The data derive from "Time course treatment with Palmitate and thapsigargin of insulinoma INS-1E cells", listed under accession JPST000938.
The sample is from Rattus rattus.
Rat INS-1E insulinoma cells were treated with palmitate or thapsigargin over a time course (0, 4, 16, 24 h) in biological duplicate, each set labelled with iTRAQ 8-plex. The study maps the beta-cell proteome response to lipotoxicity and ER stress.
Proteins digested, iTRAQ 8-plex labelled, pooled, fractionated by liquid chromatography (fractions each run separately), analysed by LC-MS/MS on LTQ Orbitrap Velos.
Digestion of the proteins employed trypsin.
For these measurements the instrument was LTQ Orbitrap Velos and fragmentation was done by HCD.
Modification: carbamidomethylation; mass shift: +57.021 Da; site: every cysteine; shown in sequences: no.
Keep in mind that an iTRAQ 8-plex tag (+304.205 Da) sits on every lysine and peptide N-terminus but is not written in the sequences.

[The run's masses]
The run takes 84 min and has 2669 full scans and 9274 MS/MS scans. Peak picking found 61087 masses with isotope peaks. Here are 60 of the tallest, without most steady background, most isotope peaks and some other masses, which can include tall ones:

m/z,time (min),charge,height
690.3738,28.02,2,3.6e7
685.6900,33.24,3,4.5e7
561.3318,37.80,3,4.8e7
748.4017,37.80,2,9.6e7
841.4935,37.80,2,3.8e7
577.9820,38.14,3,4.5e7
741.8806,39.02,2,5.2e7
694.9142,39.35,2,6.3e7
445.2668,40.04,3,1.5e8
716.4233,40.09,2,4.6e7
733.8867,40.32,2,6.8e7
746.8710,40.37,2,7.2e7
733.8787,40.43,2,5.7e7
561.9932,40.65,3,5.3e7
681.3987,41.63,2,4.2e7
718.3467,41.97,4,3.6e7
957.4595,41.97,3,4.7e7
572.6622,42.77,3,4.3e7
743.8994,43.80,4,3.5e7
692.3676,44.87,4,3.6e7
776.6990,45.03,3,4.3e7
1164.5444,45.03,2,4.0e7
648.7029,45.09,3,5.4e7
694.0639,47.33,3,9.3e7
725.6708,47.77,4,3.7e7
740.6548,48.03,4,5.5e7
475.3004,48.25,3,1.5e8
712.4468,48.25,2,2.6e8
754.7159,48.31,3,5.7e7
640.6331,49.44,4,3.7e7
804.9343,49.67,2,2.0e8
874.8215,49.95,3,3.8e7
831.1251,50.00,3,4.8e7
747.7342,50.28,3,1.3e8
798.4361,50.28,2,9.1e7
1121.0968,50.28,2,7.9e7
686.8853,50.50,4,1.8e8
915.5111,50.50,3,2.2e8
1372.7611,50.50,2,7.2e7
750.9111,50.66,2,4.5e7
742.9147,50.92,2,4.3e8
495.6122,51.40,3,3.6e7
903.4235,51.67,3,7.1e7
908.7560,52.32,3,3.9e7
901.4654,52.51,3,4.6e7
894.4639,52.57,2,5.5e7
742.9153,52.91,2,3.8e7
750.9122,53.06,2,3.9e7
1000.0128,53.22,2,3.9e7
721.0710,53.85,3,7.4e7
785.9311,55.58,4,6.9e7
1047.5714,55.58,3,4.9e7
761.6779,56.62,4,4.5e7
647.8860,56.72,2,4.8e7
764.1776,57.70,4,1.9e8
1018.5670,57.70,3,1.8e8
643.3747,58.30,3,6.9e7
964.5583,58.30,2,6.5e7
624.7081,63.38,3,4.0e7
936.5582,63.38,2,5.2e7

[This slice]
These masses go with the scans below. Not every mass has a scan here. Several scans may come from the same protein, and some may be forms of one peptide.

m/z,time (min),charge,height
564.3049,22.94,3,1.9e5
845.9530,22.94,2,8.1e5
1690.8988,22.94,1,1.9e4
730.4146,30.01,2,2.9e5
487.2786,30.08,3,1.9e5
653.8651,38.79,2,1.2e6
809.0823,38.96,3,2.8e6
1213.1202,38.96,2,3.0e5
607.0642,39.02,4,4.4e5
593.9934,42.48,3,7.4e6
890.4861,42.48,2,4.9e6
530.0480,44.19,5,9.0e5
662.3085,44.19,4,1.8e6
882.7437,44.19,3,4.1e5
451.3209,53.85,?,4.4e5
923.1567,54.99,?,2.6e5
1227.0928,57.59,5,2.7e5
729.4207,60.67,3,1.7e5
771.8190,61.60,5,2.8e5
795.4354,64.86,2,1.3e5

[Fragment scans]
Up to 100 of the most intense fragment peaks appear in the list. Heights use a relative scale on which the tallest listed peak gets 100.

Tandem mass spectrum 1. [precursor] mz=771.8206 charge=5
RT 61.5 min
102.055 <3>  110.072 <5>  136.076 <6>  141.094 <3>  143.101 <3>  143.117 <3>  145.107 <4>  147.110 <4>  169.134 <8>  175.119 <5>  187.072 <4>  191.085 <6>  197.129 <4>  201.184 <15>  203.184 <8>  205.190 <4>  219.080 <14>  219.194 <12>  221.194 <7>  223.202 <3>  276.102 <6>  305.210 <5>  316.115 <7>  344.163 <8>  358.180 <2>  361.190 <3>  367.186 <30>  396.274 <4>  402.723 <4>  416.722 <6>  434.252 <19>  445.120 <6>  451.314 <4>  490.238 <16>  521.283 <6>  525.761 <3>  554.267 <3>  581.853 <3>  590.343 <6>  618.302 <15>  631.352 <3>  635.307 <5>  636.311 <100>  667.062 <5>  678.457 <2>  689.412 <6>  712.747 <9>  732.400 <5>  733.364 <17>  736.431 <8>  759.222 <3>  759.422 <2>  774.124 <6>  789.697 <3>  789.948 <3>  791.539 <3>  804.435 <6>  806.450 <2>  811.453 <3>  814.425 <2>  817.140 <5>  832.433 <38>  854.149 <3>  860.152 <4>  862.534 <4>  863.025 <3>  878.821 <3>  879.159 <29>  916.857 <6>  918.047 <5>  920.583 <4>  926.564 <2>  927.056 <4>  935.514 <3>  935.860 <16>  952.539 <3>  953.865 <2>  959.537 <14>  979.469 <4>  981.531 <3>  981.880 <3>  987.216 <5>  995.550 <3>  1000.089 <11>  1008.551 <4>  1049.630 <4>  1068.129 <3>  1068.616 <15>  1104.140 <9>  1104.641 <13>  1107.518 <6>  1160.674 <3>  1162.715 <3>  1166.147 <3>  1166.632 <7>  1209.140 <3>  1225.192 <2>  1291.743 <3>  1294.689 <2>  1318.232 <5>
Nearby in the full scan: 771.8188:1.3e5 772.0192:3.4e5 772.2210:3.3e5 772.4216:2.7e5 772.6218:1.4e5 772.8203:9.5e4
Explained peaks: 175.119 -> y1 +R, 678.457 -> y3 +KA, 791.539 -> y4 +L, 396.274 -> y4^2, 920.583 -> y5 +E, 1049.630 -> y6 +E, 1162.715 -> y7 +L, 581.853 -> y7^2, 1291.743 -> y8 +E, 862.534 -> y9^2 +K, 926.564 -> y10^2 +Q, 1000.089 -> y11^2 +F, 667.062 -> y11^3, 1068.616 -> y12^2 +H, 712.747 -> y12^3, 1104.140 -> y13^2 +A, 736.431 -> y13^3, 1160.674 -> y14^2 +I, 774.124 -> y14^3, 1225.192 -> y15^2 +E, 817.140 -> y15^3, 860.152 -> y16^3 +E, 1318.232 -> y17^2 +G, 879.159 -> y17^3, 916.857 -> y18^3 +I, 935.860 -> y19^3 +G, 959.537 -> y20^3 +A, 1008.551 -> y21^3 +M(ox), 434.252 -> b1 +E, 521.283 -> b2 +S, 636.311 -> b3 +D, 733.364 -> b4 +P, 832.433 -> b5 +V, 979.469 -> b6 +M(ox), 1107.518 -> b8 +AG, 918.047 -> y10-NH3^2, 618.302 -> b3-H2O, 814.425 -> b5-H2O, 804.435 -> a5, 169.134 -> internal PV-CO, 187.072 -> internal GE, 191.085 -> internal M(ox)A-CO, 197.129 -> internal PV, 219.080 -> internal M(ox)A, 276.102 -> internal M(ox)AG, 316.115 -> internal GEE, 344.163 -> internal PVM(ox), 102.055 -> immonium E, 110.072 -> immonium H, 305.210 -> whole tag, 863.025 -> y9^2 iso1, 927.056 -> y10^2 iso1, 1104.641 -> y13^2 iso1
Possible identities:
1. ESDPVM(ox)AGIGEEIAHFQKELEELKAR	confident
Source protein: Nucleoporin 214 (Nup214, D4ACK1, Rattus norvegicus)

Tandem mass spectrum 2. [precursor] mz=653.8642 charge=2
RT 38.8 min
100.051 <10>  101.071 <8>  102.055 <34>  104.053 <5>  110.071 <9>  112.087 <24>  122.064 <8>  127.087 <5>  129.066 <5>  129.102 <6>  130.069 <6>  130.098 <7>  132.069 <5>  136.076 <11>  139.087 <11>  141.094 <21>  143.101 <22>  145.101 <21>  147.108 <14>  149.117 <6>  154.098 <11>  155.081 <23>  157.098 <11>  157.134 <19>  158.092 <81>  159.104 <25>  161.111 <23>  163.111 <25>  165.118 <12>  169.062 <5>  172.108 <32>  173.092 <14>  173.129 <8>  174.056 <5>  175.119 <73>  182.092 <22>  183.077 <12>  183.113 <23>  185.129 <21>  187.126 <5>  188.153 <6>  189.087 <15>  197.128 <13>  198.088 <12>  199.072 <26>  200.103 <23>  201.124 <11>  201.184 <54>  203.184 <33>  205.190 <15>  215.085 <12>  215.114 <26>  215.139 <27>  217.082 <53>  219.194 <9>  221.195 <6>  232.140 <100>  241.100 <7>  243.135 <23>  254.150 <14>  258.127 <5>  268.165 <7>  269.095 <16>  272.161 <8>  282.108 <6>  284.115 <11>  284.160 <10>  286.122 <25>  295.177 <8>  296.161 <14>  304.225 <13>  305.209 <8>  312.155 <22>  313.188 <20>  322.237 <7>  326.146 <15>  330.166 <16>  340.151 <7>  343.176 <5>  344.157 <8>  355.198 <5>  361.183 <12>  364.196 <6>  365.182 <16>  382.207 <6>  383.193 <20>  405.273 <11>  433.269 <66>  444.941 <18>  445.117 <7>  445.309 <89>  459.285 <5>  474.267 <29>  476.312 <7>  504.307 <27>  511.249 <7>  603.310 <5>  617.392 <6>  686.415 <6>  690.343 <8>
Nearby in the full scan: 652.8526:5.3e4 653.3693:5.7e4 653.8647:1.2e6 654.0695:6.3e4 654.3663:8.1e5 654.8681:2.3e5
Explained peaks: 175.119 -> y1 +R, 232.140 -> y2 +G, 361.183 -> y3 +E, 474.267 -> y4 +I, 603.310 -> y5 +E, 690.343 -> y6 +S, 433.269 -> b1 +Q, 504.307 -> b2 +A, 617.392 -> b3 +L, 158.092 -> y1-NH3, 215.114 -> y2-NH3, 343.176 -> y3-H2O, 344.157 -> y3-NH3, 686.415 -> b4-H2O, 405.273 -> a1, 476.312 -> a2, 254.150 -> internal ALS-H2O, 272.161 -> internal ALS, 312.155 -> internal LSE-H2O, 330.166 -> internal LSE, 101.071 -> immonium Q, 102.055 -> immonium E, 112.087 -> immonium R-NH3, 305.209 -> whole tag
Possible identities:
1. QALSEIEGR	confident
Source protein: Syntaxin-3 (Stx3, Q08849, Rattus norvegicus)

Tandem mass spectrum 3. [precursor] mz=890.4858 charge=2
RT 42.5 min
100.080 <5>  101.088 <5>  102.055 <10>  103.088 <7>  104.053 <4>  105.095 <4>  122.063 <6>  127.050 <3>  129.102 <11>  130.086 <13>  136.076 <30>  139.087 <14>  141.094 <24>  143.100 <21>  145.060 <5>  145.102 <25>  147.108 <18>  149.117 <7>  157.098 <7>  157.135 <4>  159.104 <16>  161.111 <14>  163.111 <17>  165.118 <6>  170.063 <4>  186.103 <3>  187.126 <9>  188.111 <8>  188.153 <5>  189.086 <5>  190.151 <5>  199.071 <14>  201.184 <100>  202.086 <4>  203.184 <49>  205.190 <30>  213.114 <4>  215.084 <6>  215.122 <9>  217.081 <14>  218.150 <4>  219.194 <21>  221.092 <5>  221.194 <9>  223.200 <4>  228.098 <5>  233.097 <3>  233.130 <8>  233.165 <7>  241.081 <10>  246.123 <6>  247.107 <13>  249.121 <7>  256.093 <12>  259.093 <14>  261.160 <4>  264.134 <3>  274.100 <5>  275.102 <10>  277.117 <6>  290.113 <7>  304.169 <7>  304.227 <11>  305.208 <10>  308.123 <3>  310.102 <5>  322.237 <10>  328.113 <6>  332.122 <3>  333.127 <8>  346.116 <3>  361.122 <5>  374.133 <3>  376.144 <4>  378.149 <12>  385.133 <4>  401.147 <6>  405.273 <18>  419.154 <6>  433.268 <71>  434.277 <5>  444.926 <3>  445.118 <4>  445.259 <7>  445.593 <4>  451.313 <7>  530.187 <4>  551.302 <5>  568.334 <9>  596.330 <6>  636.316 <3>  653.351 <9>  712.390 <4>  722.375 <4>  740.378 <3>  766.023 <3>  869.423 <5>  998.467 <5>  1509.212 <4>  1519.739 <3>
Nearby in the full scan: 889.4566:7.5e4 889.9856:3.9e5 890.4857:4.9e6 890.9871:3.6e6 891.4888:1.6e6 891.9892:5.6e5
Explained peaks: 451.313 -> y1 +K, 433.268 -> b1 +Q, 596.330 -> b2 +Y, 653.351 -> b3 +G, 740.378 -> b4 +S, 869.423 -> b5 +E, 998.467 -> b6 +E, 722.375 -> b4-H2O, 405.273 -> a1, 568.334 -> a2, 712.390 -> a4, 102.055 -> immonium E, 136.076 -> immonium Y, 305.208 -> whole tag, 434.277 -> b1 iso1
Possible identities:
1. QYGSEEFLAK	confident
Source protein: T-complex protein 1 subunit theta (Cct8, D4ACB8, Rattus norvegicus)

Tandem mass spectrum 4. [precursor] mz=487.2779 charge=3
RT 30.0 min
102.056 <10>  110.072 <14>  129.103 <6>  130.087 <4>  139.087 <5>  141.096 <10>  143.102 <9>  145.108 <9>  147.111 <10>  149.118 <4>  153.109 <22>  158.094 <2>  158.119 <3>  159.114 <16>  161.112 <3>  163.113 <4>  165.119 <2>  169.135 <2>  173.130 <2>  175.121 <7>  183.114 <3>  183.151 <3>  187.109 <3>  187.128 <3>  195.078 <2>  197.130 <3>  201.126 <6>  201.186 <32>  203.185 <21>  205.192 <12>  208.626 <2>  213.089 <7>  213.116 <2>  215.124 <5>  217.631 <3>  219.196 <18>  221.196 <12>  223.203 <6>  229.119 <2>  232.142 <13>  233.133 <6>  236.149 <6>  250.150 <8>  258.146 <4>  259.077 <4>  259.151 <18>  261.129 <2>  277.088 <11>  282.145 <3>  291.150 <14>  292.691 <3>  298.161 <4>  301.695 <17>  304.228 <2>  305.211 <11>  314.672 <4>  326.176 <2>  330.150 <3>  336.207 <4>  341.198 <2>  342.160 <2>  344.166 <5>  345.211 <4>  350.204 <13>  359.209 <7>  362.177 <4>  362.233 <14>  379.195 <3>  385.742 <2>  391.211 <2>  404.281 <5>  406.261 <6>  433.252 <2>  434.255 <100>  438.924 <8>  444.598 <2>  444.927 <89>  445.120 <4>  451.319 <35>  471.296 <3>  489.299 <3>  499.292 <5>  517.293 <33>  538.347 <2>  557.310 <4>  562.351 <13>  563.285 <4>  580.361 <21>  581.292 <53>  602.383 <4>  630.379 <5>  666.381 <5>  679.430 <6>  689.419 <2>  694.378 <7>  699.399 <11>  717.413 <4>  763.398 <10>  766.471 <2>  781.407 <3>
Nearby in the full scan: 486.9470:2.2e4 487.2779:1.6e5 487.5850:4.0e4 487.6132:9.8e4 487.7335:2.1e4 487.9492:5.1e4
Explained peaks: 451.319 -> y1 +K, 580.361 -> y2 +E, 679.430 -> y3 +V, 434.255 -> b1 +E, 581.292 -> b2 +M(ox), 694.378 -> b3 +L, 781.407 -> b4 +S, 562.351 -> y2-H2O, 517.293 -> b2-CH4SO, 563.285 -> b2-H2O, 630.379 -> b3-CH4SO, 717.413 -> b4-CH4SO, 763.398 -> b4-H2O, 406.261 -> a1, 666.381 -> a3, 102.056 -> immonium E, 305.211 -> whole tag
Possible identities:
1. EM(ox)LSVEK	confident
Source protein: Structural maintenance of chromosomes protein 1A (Smc1a, Q9Z1M9, Rattus norvegicus)

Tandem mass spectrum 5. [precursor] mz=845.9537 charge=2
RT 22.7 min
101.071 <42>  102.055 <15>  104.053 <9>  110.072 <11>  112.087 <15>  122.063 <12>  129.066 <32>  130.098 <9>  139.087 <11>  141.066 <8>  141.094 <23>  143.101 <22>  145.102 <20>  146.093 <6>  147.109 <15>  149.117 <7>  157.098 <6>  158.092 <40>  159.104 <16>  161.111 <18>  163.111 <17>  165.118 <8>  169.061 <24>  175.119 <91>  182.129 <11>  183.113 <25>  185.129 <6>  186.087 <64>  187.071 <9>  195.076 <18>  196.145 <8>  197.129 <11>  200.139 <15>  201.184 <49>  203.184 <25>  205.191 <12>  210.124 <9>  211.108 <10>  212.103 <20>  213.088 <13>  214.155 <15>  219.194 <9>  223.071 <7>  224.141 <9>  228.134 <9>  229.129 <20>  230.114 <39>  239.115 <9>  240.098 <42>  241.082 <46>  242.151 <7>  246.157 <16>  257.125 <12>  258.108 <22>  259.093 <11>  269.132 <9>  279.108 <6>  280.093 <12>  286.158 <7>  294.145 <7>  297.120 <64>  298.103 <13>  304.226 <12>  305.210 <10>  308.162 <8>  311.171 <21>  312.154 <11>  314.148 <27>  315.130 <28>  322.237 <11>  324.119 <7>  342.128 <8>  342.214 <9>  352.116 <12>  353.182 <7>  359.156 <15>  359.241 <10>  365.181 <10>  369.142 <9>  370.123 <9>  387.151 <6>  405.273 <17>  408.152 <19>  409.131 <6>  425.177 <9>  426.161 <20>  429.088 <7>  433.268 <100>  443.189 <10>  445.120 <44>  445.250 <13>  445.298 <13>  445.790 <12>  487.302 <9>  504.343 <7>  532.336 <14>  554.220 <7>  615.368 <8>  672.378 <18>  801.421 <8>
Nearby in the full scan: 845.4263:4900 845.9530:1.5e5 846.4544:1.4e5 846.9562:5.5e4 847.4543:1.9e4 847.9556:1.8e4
Explained peaks: 175.119 -> y1 +R, 246.157 -> y2 +A, 359.241 -> y3 +L, 487.302 -> y4 +Q, 672.378 -> y6 +GQ, 801.421 -> y7 +E, 433.268 -> b1 +Q, 532.336 -> b2 +V, 158.092 -> y1-NH3, 229.129 -> y2-NH3, 342.214 -> y3-NH3, 405.273 -> a1, 504.343 -> a2, 297.120 -> internal EGQ-H2O, 314.148 -> internal GQQ, 315.130 -> internal EGQ, 359.156 -> internal TQE, 369.142 -> internal QEE-H2O, 387.151 -> internal QEE, 443.189 -> internal EGQQ, 101.071 -> immonium Q, 102.055 -> immonium E, 112.087 -> immonium R-NH3, 305.210 -> whole tag
Possible identities:
1. QVTQEEGQQLAR	confident
Source protein: RCG40097 (Rras2, F7ESH4, Rattus norvegicus)

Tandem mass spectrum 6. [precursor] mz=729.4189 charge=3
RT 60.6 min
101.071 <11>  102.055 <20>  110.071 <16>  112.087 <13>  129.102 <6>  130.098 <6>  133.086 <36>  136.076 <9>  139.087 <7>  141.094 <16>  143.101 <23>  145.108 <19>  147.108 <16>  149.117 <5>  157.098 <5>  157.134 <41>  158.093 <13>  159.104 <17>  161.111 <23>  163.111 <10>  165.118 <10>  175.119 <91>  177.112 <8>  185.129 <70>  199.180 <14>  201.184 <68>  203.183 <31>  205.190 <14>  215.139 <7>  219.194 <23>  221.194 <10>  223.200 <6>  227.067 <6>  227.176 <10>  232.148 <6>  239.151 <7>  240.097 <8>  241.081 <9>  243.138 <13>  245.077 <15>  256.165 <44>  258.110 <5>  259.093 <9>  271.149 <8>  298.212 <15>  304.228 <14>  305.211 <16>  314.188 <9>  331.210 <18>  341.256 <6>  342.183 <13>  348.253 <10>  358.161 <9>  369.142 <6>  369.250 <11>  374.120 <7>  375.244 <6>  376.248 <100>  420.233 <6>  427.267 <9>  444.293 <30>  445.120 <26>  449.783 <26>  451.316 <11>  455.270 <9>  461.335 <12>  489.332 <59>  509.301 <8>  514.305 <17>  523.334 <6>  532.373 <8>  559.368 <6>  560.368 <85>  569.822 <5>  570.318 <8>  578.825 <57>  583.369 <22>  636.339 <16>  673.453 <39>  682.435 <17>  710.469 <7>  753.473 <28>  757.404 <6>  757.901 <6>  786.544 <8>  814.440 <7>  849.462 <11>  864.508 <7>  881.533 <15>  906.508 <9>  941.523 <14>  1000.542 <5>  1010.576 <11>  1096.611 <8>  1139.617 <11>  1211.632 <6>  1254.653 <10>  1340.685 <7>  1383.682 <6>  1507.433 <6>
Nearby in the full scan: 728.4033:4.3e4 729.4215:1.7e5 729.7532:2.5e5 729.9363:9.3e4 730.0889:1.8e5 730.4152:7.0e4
Explained peaks: 175.119 -> y1 +R, 331.210 -> y3 +GV, 444.293 -> y4 +L, 449.783 -> y8^2, 514.305 -> y9^2 +E, 578.825 -> y10^2 +E, 636.339 -> y11^2 +D, 757.404 -> y13^2 +LE, 849.462 -> y15^2 +AL, 376.248 -> b1 +A, 489.332 -> b2 +L, 560.368 -> b3 +A, 673.453 -> b4 +L, 786.544 -> b5 +L, 158.093 -> y1-NH3, 427.267 -> y4-NH3, 583.369 -> y5-NH3, 682.435 -> y6-NH3, 753.473 -> y7-NH3, 881.533 -> y8-NH3, 1010.576 -> y9-NH3, 1139.617 -> y10-NH3, 569.822 -> y10-H2O^2, 570.318 -> y10-NH3^2, 1254.653 -> y11-NH3, 1383.682 -> y12-NH3, 348.253 -> a1, 461.335 -> a2, 532.373 -> a3, 129.102 -> internal GV-CO, 157.098 -> internal GV, 157.134 -> internal LA-CO, 185.129 -> internal LA, 199.180 -> internal LL-CO, 215.139 -> internal LE-CO, 227.067 -> internal ED-H2O, 227.176 -> internal LL, 240.097 -> internal EQ-H2O, 241.081 -> internal EE-H2O, 243.138 -> internal LE, 245.077 -> internal ED, 258.110 -> internal EQ, 259.093 -> internal EE, 298.212 -> internal LAL, 358.161 -> internal LED, 374.120 -> internal EDE, 455.270 -> internal QAVR, 101.071 -> immonium Q, 102.055 -> immonium E, 112.087 -> immonium R-NH3, 305.211 -> whole tag, 757.901 -> y13^2 iso1
Possible identities:
1. ALALLEDEEQAVRLGVR	confident
Source protein: Extended synaptotagmin 2 (Esyt2, A0ABK0L8J3, Rattus norvegicus)

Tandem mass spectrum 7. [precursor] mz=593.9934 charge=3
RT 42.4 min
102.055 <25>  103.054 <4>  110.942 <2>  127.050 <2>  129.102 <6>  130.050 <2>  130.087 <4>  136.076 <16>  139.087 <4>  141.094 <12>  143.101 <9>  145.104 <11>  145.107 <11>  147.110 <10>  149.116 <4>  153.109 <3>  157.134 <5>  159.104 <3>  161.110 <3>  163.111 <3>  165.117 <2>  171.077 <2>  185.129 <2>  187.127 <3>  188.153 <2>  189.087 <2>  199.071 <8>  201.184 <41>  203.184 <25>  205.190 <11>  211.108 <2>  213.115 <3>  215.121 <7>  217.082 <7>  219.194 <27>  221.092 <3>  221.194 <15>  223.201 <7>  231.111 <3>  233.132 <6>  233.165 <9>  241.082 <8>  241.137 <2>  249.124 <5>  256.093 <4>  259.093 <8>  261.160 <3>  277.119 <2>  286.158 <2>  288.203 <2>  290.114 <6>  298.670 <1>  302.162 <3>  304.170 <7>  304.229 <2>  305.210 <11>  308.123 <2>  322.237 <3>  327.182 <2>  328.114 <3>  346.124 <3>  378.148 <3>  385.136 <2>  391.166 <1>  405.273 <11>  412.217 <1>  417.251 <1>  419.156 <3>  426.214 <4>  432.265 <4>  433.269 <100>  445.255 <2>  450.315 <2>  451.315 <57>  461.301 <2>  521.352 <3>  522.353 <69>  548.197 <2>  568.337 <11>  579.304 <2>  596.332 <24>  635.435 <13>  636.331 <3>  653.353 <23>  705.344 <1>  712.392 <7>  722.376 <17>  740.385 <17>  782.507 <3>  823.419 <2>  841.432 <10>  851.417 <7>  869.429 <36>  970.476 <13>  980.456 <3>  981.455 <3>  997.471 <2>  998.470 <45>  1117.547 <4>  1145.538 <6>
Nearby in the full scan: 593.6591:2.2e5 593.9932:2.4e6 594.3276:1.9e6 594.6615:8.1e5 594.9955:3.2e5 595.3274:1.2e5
The same neutral mass as scan 3, at another charge and at about the same time. The peaks in common include that scan's b1, b2, b3, b4, b5, b6 and y1.
Explained peaks: 451.315 -> y1 +K, 522.353 -> y2 +A, 635.435 -> y3 +L, 782.507 -> y4 +F, 433.269 -> b1 +Q, 596.332 -> b2 +Y, 653.353 -> b3 +G, 740.385 -> b4 +S, 869.429 -> b5 +E, 998.470 -> b6 +E, 1145.538 -> b7 +F, 579.304 -> b2-NH3, 636.331 -> b3-NH3, 722.376 -> b4-H2O, 851.417 -> b5-H2O, 980.456 -> b6-H2O, 405.273 -> a1, 568.337 -> a2, 712.392 -> a4, 841.432 -> a5, 970.476 -> a6, 1117.547 -> a7, 157.134 -> internal LA-CO, 185.129 -> internal LA, 189.087 -> internal SE-CO, 199.071 -> internal SE-H2O, 217.082 -> internal SE, 221.092 -> internal YG, 233.165 -> internal FL-CO, 241.082 -> internal EE-H2O, 249.124 -> internal EF-CO, 259.093 -> internal EE, 261.160 -> internal FL, 277.119 -> internal EF, 290.114 -> internal YGS-H2O, 308.123 -> internal YGS, 328.114 -> internal SEE-H2O, 346.124 -> internal SEE, 102.055 -> immonium E, 136.076 -> immonium Y, 305.210 -> whole tag, 981.455 -> b6-H2O iso1
Possible identities:
1. QYGSEEFLAK	confident
Source protein: T-complex protein 1 subunit theta (Cct8, D4ACB8, Rattus norvegicus)

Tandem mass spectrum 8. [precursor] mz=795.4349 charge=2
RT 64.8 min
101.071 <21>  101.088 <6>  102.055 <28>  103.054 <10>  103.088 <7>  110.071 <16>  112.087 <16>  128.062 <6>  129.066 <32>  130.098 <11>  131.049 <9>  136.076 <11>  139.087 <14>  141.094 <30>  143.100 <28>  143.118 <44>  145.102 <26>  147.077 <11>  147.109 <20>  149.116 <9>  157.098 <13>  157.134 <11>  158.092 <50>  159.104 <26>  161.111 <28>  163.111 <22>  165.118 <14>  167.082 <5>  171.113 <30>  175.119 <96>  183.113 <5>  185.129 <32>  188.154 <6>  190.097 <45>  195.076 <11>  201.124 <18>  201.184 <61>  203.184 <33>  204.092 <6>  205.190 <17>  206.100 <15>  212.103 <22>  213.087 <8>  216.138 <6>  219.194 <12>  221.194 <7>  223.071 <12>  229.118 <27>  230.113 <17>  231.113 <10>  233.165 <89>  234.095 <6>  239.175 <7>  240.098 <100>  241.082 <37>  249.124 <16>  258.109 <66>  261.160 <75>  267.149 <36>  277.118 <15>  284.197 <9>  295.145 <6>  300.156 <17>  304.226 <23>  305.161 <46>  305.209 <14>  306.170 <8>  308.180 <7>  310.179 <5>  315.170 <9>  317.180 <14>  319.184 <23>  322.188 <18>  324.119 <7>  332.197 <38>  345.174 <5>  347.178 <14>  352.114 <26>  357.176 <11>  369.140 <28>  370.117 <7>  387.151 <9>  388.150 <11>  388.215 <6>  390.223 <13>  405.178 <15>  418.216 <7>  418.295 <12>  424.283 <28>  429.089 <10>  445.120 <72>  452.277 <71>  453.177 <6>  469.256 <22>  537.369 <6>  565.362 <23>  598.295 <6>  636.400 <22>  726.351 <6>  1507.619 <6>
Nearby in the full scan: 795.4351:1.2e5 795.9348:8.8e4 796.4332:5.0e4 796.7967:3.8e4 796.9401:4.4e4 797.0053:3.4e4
Explained peaks: 175.119 -> y1 +R, 322.188 -> y2 +F, 469.256 -> y3 +F, 598.295 -> y4 +E, 726.351 -> y5 +Q, 452.277 -> b1 +F, 565.362 -> b2 +I, 636.400 -> b3 +A, 158.092 -> y1-NH3, 305.161 -> y2-NH3, 424.283 -> a1, 537.369 -> a2, 101.071 -> immonium Q, 102.055 -> immonium E, 112.087 -> immonium R-NH3, 305.209 -> whole tag, 306.170 -> y2-NH3 iso1
Possible identities:
1. FIAVEQEFFR	confident
Source protein: Ab2-450 (Man2b2, Q7TP34, Rattus norvegicus)

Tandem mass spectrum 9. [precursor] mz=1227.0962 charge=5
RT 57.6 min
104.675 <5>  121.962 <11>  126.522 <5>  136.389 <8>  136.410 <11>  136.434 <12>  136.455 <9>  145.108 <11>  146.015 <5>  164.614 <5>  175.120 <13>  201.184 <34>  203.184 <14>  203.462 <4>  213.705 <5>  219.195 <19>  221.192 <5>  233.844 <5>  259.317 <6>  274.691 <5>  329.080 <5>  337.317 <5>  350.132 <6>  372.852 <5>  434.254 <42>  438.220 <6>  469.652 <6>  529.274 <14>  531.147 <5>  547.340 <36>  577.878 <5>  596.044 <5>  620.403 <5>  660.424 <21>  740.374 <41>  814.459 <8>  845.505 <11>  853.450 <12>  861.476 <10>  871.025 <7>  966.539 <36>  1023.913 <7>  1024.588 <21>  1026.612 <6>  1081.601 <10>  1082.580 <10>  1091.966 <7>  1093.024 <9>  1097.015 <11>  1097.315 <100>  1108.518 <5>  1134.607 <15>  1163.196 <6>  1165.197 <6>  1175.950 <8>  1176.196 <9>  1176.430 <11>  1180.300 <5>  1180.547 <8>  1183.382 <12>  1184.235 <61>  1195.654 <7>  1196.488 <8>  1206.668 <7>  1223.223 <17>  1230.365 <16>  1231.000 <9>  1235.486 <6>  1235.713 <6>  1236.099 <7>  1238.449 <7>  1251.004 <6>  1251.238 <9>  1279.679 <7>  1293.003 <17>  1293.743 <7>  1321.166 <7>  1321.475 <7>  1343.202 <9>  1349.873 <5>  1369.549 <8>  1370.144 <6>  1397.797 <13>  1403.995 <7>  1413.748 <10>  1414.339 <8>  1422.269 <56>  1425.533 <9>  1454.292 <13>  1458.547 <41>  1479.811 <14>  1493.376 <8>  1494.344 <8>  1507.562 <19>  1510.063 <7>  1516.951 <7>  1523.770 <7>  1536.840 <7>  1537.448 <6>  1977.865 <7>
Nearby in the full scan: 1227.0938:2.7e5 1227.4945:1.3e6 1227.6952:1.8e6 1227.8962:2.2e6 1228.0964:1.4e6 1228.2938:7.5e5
Explained peaks: -
Possible identities: none found

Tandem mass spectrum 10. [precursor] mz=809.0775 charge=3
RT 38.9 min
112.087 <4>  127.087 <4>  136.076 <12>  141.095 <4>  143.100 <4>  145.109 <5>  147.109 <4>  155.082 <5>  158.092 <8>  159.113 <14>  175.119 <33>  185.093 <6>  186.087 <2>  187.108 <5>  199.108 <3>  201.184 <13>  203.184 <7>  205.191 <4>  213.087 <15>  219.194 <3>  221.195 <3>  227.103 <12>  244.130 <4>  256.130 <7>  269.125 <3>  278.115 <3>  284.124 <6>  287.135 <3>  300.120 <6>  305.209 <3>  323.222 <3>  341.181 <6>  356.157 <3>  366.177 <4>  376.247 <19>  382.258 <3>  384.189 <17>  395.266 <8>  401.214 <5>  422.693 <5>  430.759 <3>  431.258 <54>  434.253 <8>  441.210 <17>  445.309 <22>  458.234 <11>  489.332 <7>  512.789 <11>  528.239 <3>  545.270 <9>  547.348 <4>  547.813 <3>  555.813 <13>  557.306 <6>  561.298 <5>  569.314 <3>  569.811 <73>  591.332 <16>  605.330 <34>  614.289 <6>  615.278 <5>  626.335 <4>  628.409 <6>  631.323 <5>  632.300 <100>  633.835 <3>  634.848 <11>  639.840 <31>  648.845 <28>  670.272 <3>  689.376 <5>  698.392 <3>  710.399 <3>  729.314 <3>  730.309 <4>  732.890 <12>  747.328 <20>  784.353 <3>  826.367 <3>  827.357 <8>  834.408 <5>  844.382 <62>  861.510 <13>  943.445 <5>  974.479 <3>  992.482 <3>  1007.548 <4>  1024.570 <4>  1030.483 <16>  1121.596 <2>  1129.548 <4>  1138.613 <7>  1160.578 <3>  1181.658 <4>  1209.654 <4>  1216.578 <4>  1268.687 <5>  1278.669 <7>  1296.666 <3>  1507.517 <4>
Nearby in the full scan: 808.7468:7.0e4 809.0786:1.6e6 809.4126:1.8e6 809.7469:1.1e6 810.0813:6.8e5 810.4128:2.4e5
Explained peaks: 175.119 -> y1 +R, 401.214 -> y3 +PE, 458.234 -> y4 +G, 545.270 -> y5 +S, 632.300 -> y6 +S, 747.328 -> y7 +D, 844.382 -> y8 +P, 422.693 -> y8^2, 943.445 -> y9 +V, 1030.483 -> y10 +S, 1129.548 -> y11 +V, 1216.578 -> y12 +S, 376.247 -> b1 +A, 489.332 -> b2 +L, 323.222 -> b3^2 +R, 861.510 -> b5 +TD, 431.258 -> b5^2, 1024.570 -> b6 +Y, 512.789 -> b6^2, 1138.613 -> b7 +N, 569.811 -> b7^2, 1209.654 -> b8 +A, 605.330 -> b8^2, 648.845 -> b9^2 +S, 158.092 -> y1-NH3, 287.135 -> y2-NH3, 384.189 -> y3-NH3, 441.210 -> y4-NH3, 528.239 -> y5-NH3, 614.289 -> y6-H2O, 615.278 -> y6-NH3, 729.314 -> y7-H2O, 826.367 -> y8-H2O, 827.357 -> y8-NH3, 628.409 -> b3-NH3, 1007.548 -> b6-NH3, 1121.596 -> b7-NH3, 561.298 -> b7-NH3^2, 1278.669 -> b9-H2O, 639.840 -> b9-H2O^2, 689.376 -> b10-H2O^2, 732.890 -> b11-H2O^2, 1181.658 -> a8, 127.087 -> internal GP-CO, 155.082 -> internal GP, 159.113 -> internal SV-CO, 185.093 -> internal PD-CO, 186.087 -> internal NA, 187.108 -> internal SV, 199.108 -> internal PE-CO, 213.087 -> internal PD, 227.103 -> internal PE, 278.115 -> internal YN, 284.124 -> internal GPE, 300.120 -> internal PDS, 112.087 -> immonium R-NH3, 136.076 -> immonium Y, 305.209 -> whole tag
Possible identities:
1. ALRTDYNASVSVPDSSGPER	confident
Source protein: Heterogeneous nuclear ribonucleoprotein K (Hnrnpk, P61980, Rattus norvegicus)

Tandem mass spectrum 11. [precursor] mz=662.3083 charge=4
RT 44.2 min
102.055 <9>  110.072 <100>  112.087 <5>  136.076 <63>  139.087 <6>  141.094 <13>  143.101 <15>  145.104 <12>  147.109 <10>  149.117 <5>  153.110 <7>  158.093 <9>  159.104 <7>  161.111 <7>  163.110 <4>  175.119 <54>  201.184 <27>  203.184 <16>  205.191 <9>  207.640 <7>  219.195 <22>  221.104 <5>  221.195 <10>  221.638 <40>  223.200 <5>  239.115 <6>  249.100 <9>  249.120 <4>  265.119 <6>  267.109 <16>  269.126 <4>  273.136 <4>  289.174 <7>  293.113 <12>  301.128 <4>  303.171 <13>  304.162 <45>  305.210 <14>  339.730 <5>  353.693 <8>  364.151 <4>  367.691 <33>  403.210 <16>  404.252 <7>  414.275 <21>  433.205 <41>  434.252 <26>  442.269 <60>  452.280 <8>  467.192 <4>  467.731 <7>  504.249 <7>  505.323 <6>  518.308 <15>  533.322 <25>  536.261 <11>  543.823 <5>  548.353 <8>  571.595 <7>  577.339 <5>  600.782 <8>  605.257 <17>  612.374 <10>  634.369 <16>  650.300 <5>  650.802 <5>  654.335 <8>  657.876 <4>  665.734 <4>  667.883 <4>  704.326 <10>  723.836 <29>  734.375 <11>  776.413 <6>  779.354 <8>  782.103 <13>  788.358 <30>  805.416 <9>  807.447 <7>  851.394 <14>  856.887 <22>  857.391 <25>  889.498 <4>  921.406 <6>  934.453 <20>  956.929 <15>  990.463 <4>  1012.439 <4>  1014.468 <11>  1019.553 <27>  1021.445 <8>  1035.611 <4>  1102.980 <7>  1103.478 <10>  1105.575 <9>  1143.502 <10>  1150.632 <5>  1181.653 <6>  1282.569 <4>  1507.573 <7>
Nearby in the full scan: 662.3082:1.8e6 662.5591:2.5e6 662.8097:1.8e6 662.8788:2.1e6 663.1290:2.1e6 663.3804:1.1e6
Explained peaks: 175.119 -> y1 +R, 304.162 -> y2 +E, 433.205 -> y3 +E, 605.257 -> y5 +GD, 704.326 -> y6 +V, 851.394 -> y7 +F, 504.249 -> y8^2 +R, 650.300 -> y10^2 +YE, 723.836 -> y11^2 +F, 788.358 -> y12^2 +E, 856.887 -> y13^2 +H, 571.595 -> y13^3, 921.406 -> y14^2 +E, 956.929 -> y15^2 +A, 1021.445 -> y16^2 +E, 1102.980 -> y17^2 +Y, 442.269 -> b1 +H, 221.638 -> b1^2, 303.171 -> b2^2 +Y, 734.375 -> b3 +E, 367.691 -> b3^2, 805.416 -> b4 +A, 403.210 -> b4^2, 934.453 -> b5 +E, 467.731 -> b5^2, 536.261 -> b6^2 +H, 600.782 -> b7^2 +E, 158.093 -> y1-NH3, 990.463 -> y8-NH3, 1282.569 -> y10-NH3, 779.354 -> y12-H2O^2, 1012.439 -> y16-H2O^2, 414.275 -> a1, 577.339 -> a2, 239.115 -> internal EH-CO, 249.100 -> internal EH-H2O, 265.119 -> internal YE-CO, 267.109 -> internal EH, 293.113 -> internal YE, 364.151 -> internal YEA, 467.192 -> internal EAEH, 102.055 -> immonium E, 110.072 -> immonium H, 112.087 -> immonium R-NH3, 136.076 -> immonium Y, 305.210 -> whole tag, 650.802 -> y10^2 iso1, 857.391 -> y13^2 iso1, 1103.478 -> y17^2 iso1
Possible identities:
1. HYEAEHEFYERFVGDEER	confident
Source protein: RCG25289 (Epm2aip1, A6I3J2, Rattus norvegicus)

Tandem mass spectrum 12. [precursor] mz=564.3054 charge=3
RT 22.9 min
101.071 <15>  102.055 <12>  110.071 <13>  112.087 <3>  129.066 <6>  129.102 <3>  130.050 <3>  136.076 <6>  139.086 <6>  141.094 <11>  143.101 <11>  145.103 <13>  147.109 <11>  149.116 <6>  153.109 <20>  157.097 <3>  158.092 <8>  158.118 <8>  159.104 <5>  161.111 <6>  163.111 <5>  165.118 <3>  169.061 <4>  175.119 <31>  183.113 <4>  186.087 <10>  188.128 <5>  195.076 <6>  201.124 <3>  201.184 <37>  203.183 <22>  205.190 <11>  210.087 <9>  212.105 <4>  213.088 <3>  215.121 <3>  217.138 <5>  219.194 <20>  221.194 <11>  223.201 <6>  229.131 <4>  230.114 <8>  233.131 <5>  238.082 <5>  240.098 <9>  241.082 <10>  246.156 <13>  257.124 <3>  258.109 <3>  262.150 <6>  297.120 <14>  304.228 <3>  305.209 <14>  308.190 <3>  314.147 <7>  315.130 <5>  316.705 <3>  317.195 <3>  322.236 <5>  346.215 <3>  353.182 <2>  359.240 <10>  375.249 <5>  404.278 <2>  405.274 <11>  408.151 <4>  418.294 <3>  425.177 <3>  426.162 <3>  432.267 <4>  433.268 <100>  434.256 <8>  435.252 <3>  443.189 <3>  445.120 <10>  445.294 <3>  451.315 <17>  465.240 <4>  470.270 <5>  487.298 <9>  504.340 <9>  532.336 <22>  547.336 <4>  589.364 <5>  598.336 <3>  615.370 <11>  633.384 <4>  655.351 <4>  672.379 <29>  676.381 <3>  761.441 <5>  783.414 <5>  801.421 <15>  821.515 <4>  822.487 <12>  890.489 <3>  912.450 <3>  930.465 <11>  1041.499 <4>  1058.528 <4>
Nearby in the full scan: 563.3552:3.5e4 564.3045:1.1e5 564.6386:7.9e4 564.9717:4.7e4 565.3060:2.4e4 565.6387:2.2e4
Same neutral mass as scan 5, at another charge and at about the same time. The peaks in common include that scan's b1, b2, y1, y2, y3, y4, y6 and y7.
Explained peaks: 175.119 -> y1 +R, 246.156 -> y2 +A, 359.240 -> y3 +L, 487.298 -> y4 +Q, 672.379 -> y6 +GQ, 801.421 -> y7 +E, 930.465 -> y8 +E, 1058.528 -> y9 +Q, 433.268 -> b1 +Q, 532.336 -> b2 +V, 633.384 -> b3 +T, 761.441 -> b4 +Q, 890.489 -> b5 +E, 158.092 -> y1-NH3, 229.131 -> y2-NH3, 470.270 -> y4-NH3, 598.336 -> y5-NH3, 655.351 -> y6-NH3, 783.414 -> y7-H2O, 912.450 -> y8-H2O, 1041.499 -> y9-NH3, 405.274 -> a1, 504.340 -> a2, 297.120 -> internal EGQ-H2O, 314.147 -> internal GQQ, 315.130 -> internal EGQ, 443.189 -> internal EGQQ, 101.071 -> immonium Q, 102.055 -> immonium E, 112.087 -> immonium R-NH3, 305.209 -> whole tag
Possible identities:
1. QVTQEEGQQLAR	confident
Source protein: RCG40097 (Rras2, F7ESH4, Rattus norvegicus)

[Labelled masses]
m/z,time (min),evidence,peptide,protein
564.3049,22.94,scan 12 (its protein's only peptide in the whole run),QVTQEEGQQLAR,Rras2 (rests on one peptide)
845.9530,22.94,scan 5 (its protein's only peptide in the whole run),QVTQEEGQQLAR,Rras2 (rests on one peptide)
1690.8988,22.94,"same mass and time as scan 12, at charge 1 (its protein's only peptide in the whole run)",QVTQEEGQQLAR,Rras2 (rests on one peptide)
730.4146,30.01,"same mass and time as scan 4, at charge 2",EM(ox)LSVEK,Smc1a
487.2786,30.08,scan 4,EM(ox)LSVEK,Smc1a
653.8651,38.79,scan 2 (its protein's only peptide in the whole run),QALSEIEGR,Stx3 (rests on one peptide)
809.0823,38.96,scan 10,ALRTDYNASVSVPDSSGPER,Hnrnpk
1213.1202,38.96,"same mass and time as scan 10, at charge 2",ALRTDYNASVSVPDSSGPER,Hnrnpk
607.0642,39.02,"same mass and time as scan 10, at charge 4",ALRTDYNASVSVPDSSGPER,Hnrnpk
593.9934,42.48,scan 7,QYGSEEFLAK,Cct8
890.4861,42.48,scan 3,QYGSEEFLAK,Cct8
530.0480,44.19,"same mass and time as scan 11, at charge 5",HYEAEHEFYERFVGDEER,Epm2aip1
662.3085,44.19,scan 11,HYEAEHEFYERFVGDEER,Epm2aip1
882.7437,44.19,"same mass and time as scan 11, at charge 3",HYEAEHEFYERFVGDEER,Epm2aip1
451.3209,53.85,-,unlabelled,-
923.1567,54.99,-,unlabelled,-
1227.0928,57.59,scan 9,unlabelled,-
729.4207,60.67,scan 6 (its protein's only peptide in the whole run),ALALLEDEEQAVRLGVR,Esyt2 (rests on one peptide)
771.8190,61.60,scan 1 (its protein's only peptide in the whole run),ESDPVM(ox)AGIGEEIAHFQKELEELKAR,Nup214 (rests on one peptide)
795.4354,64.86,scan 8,FIAVEQEFFR,Man2b2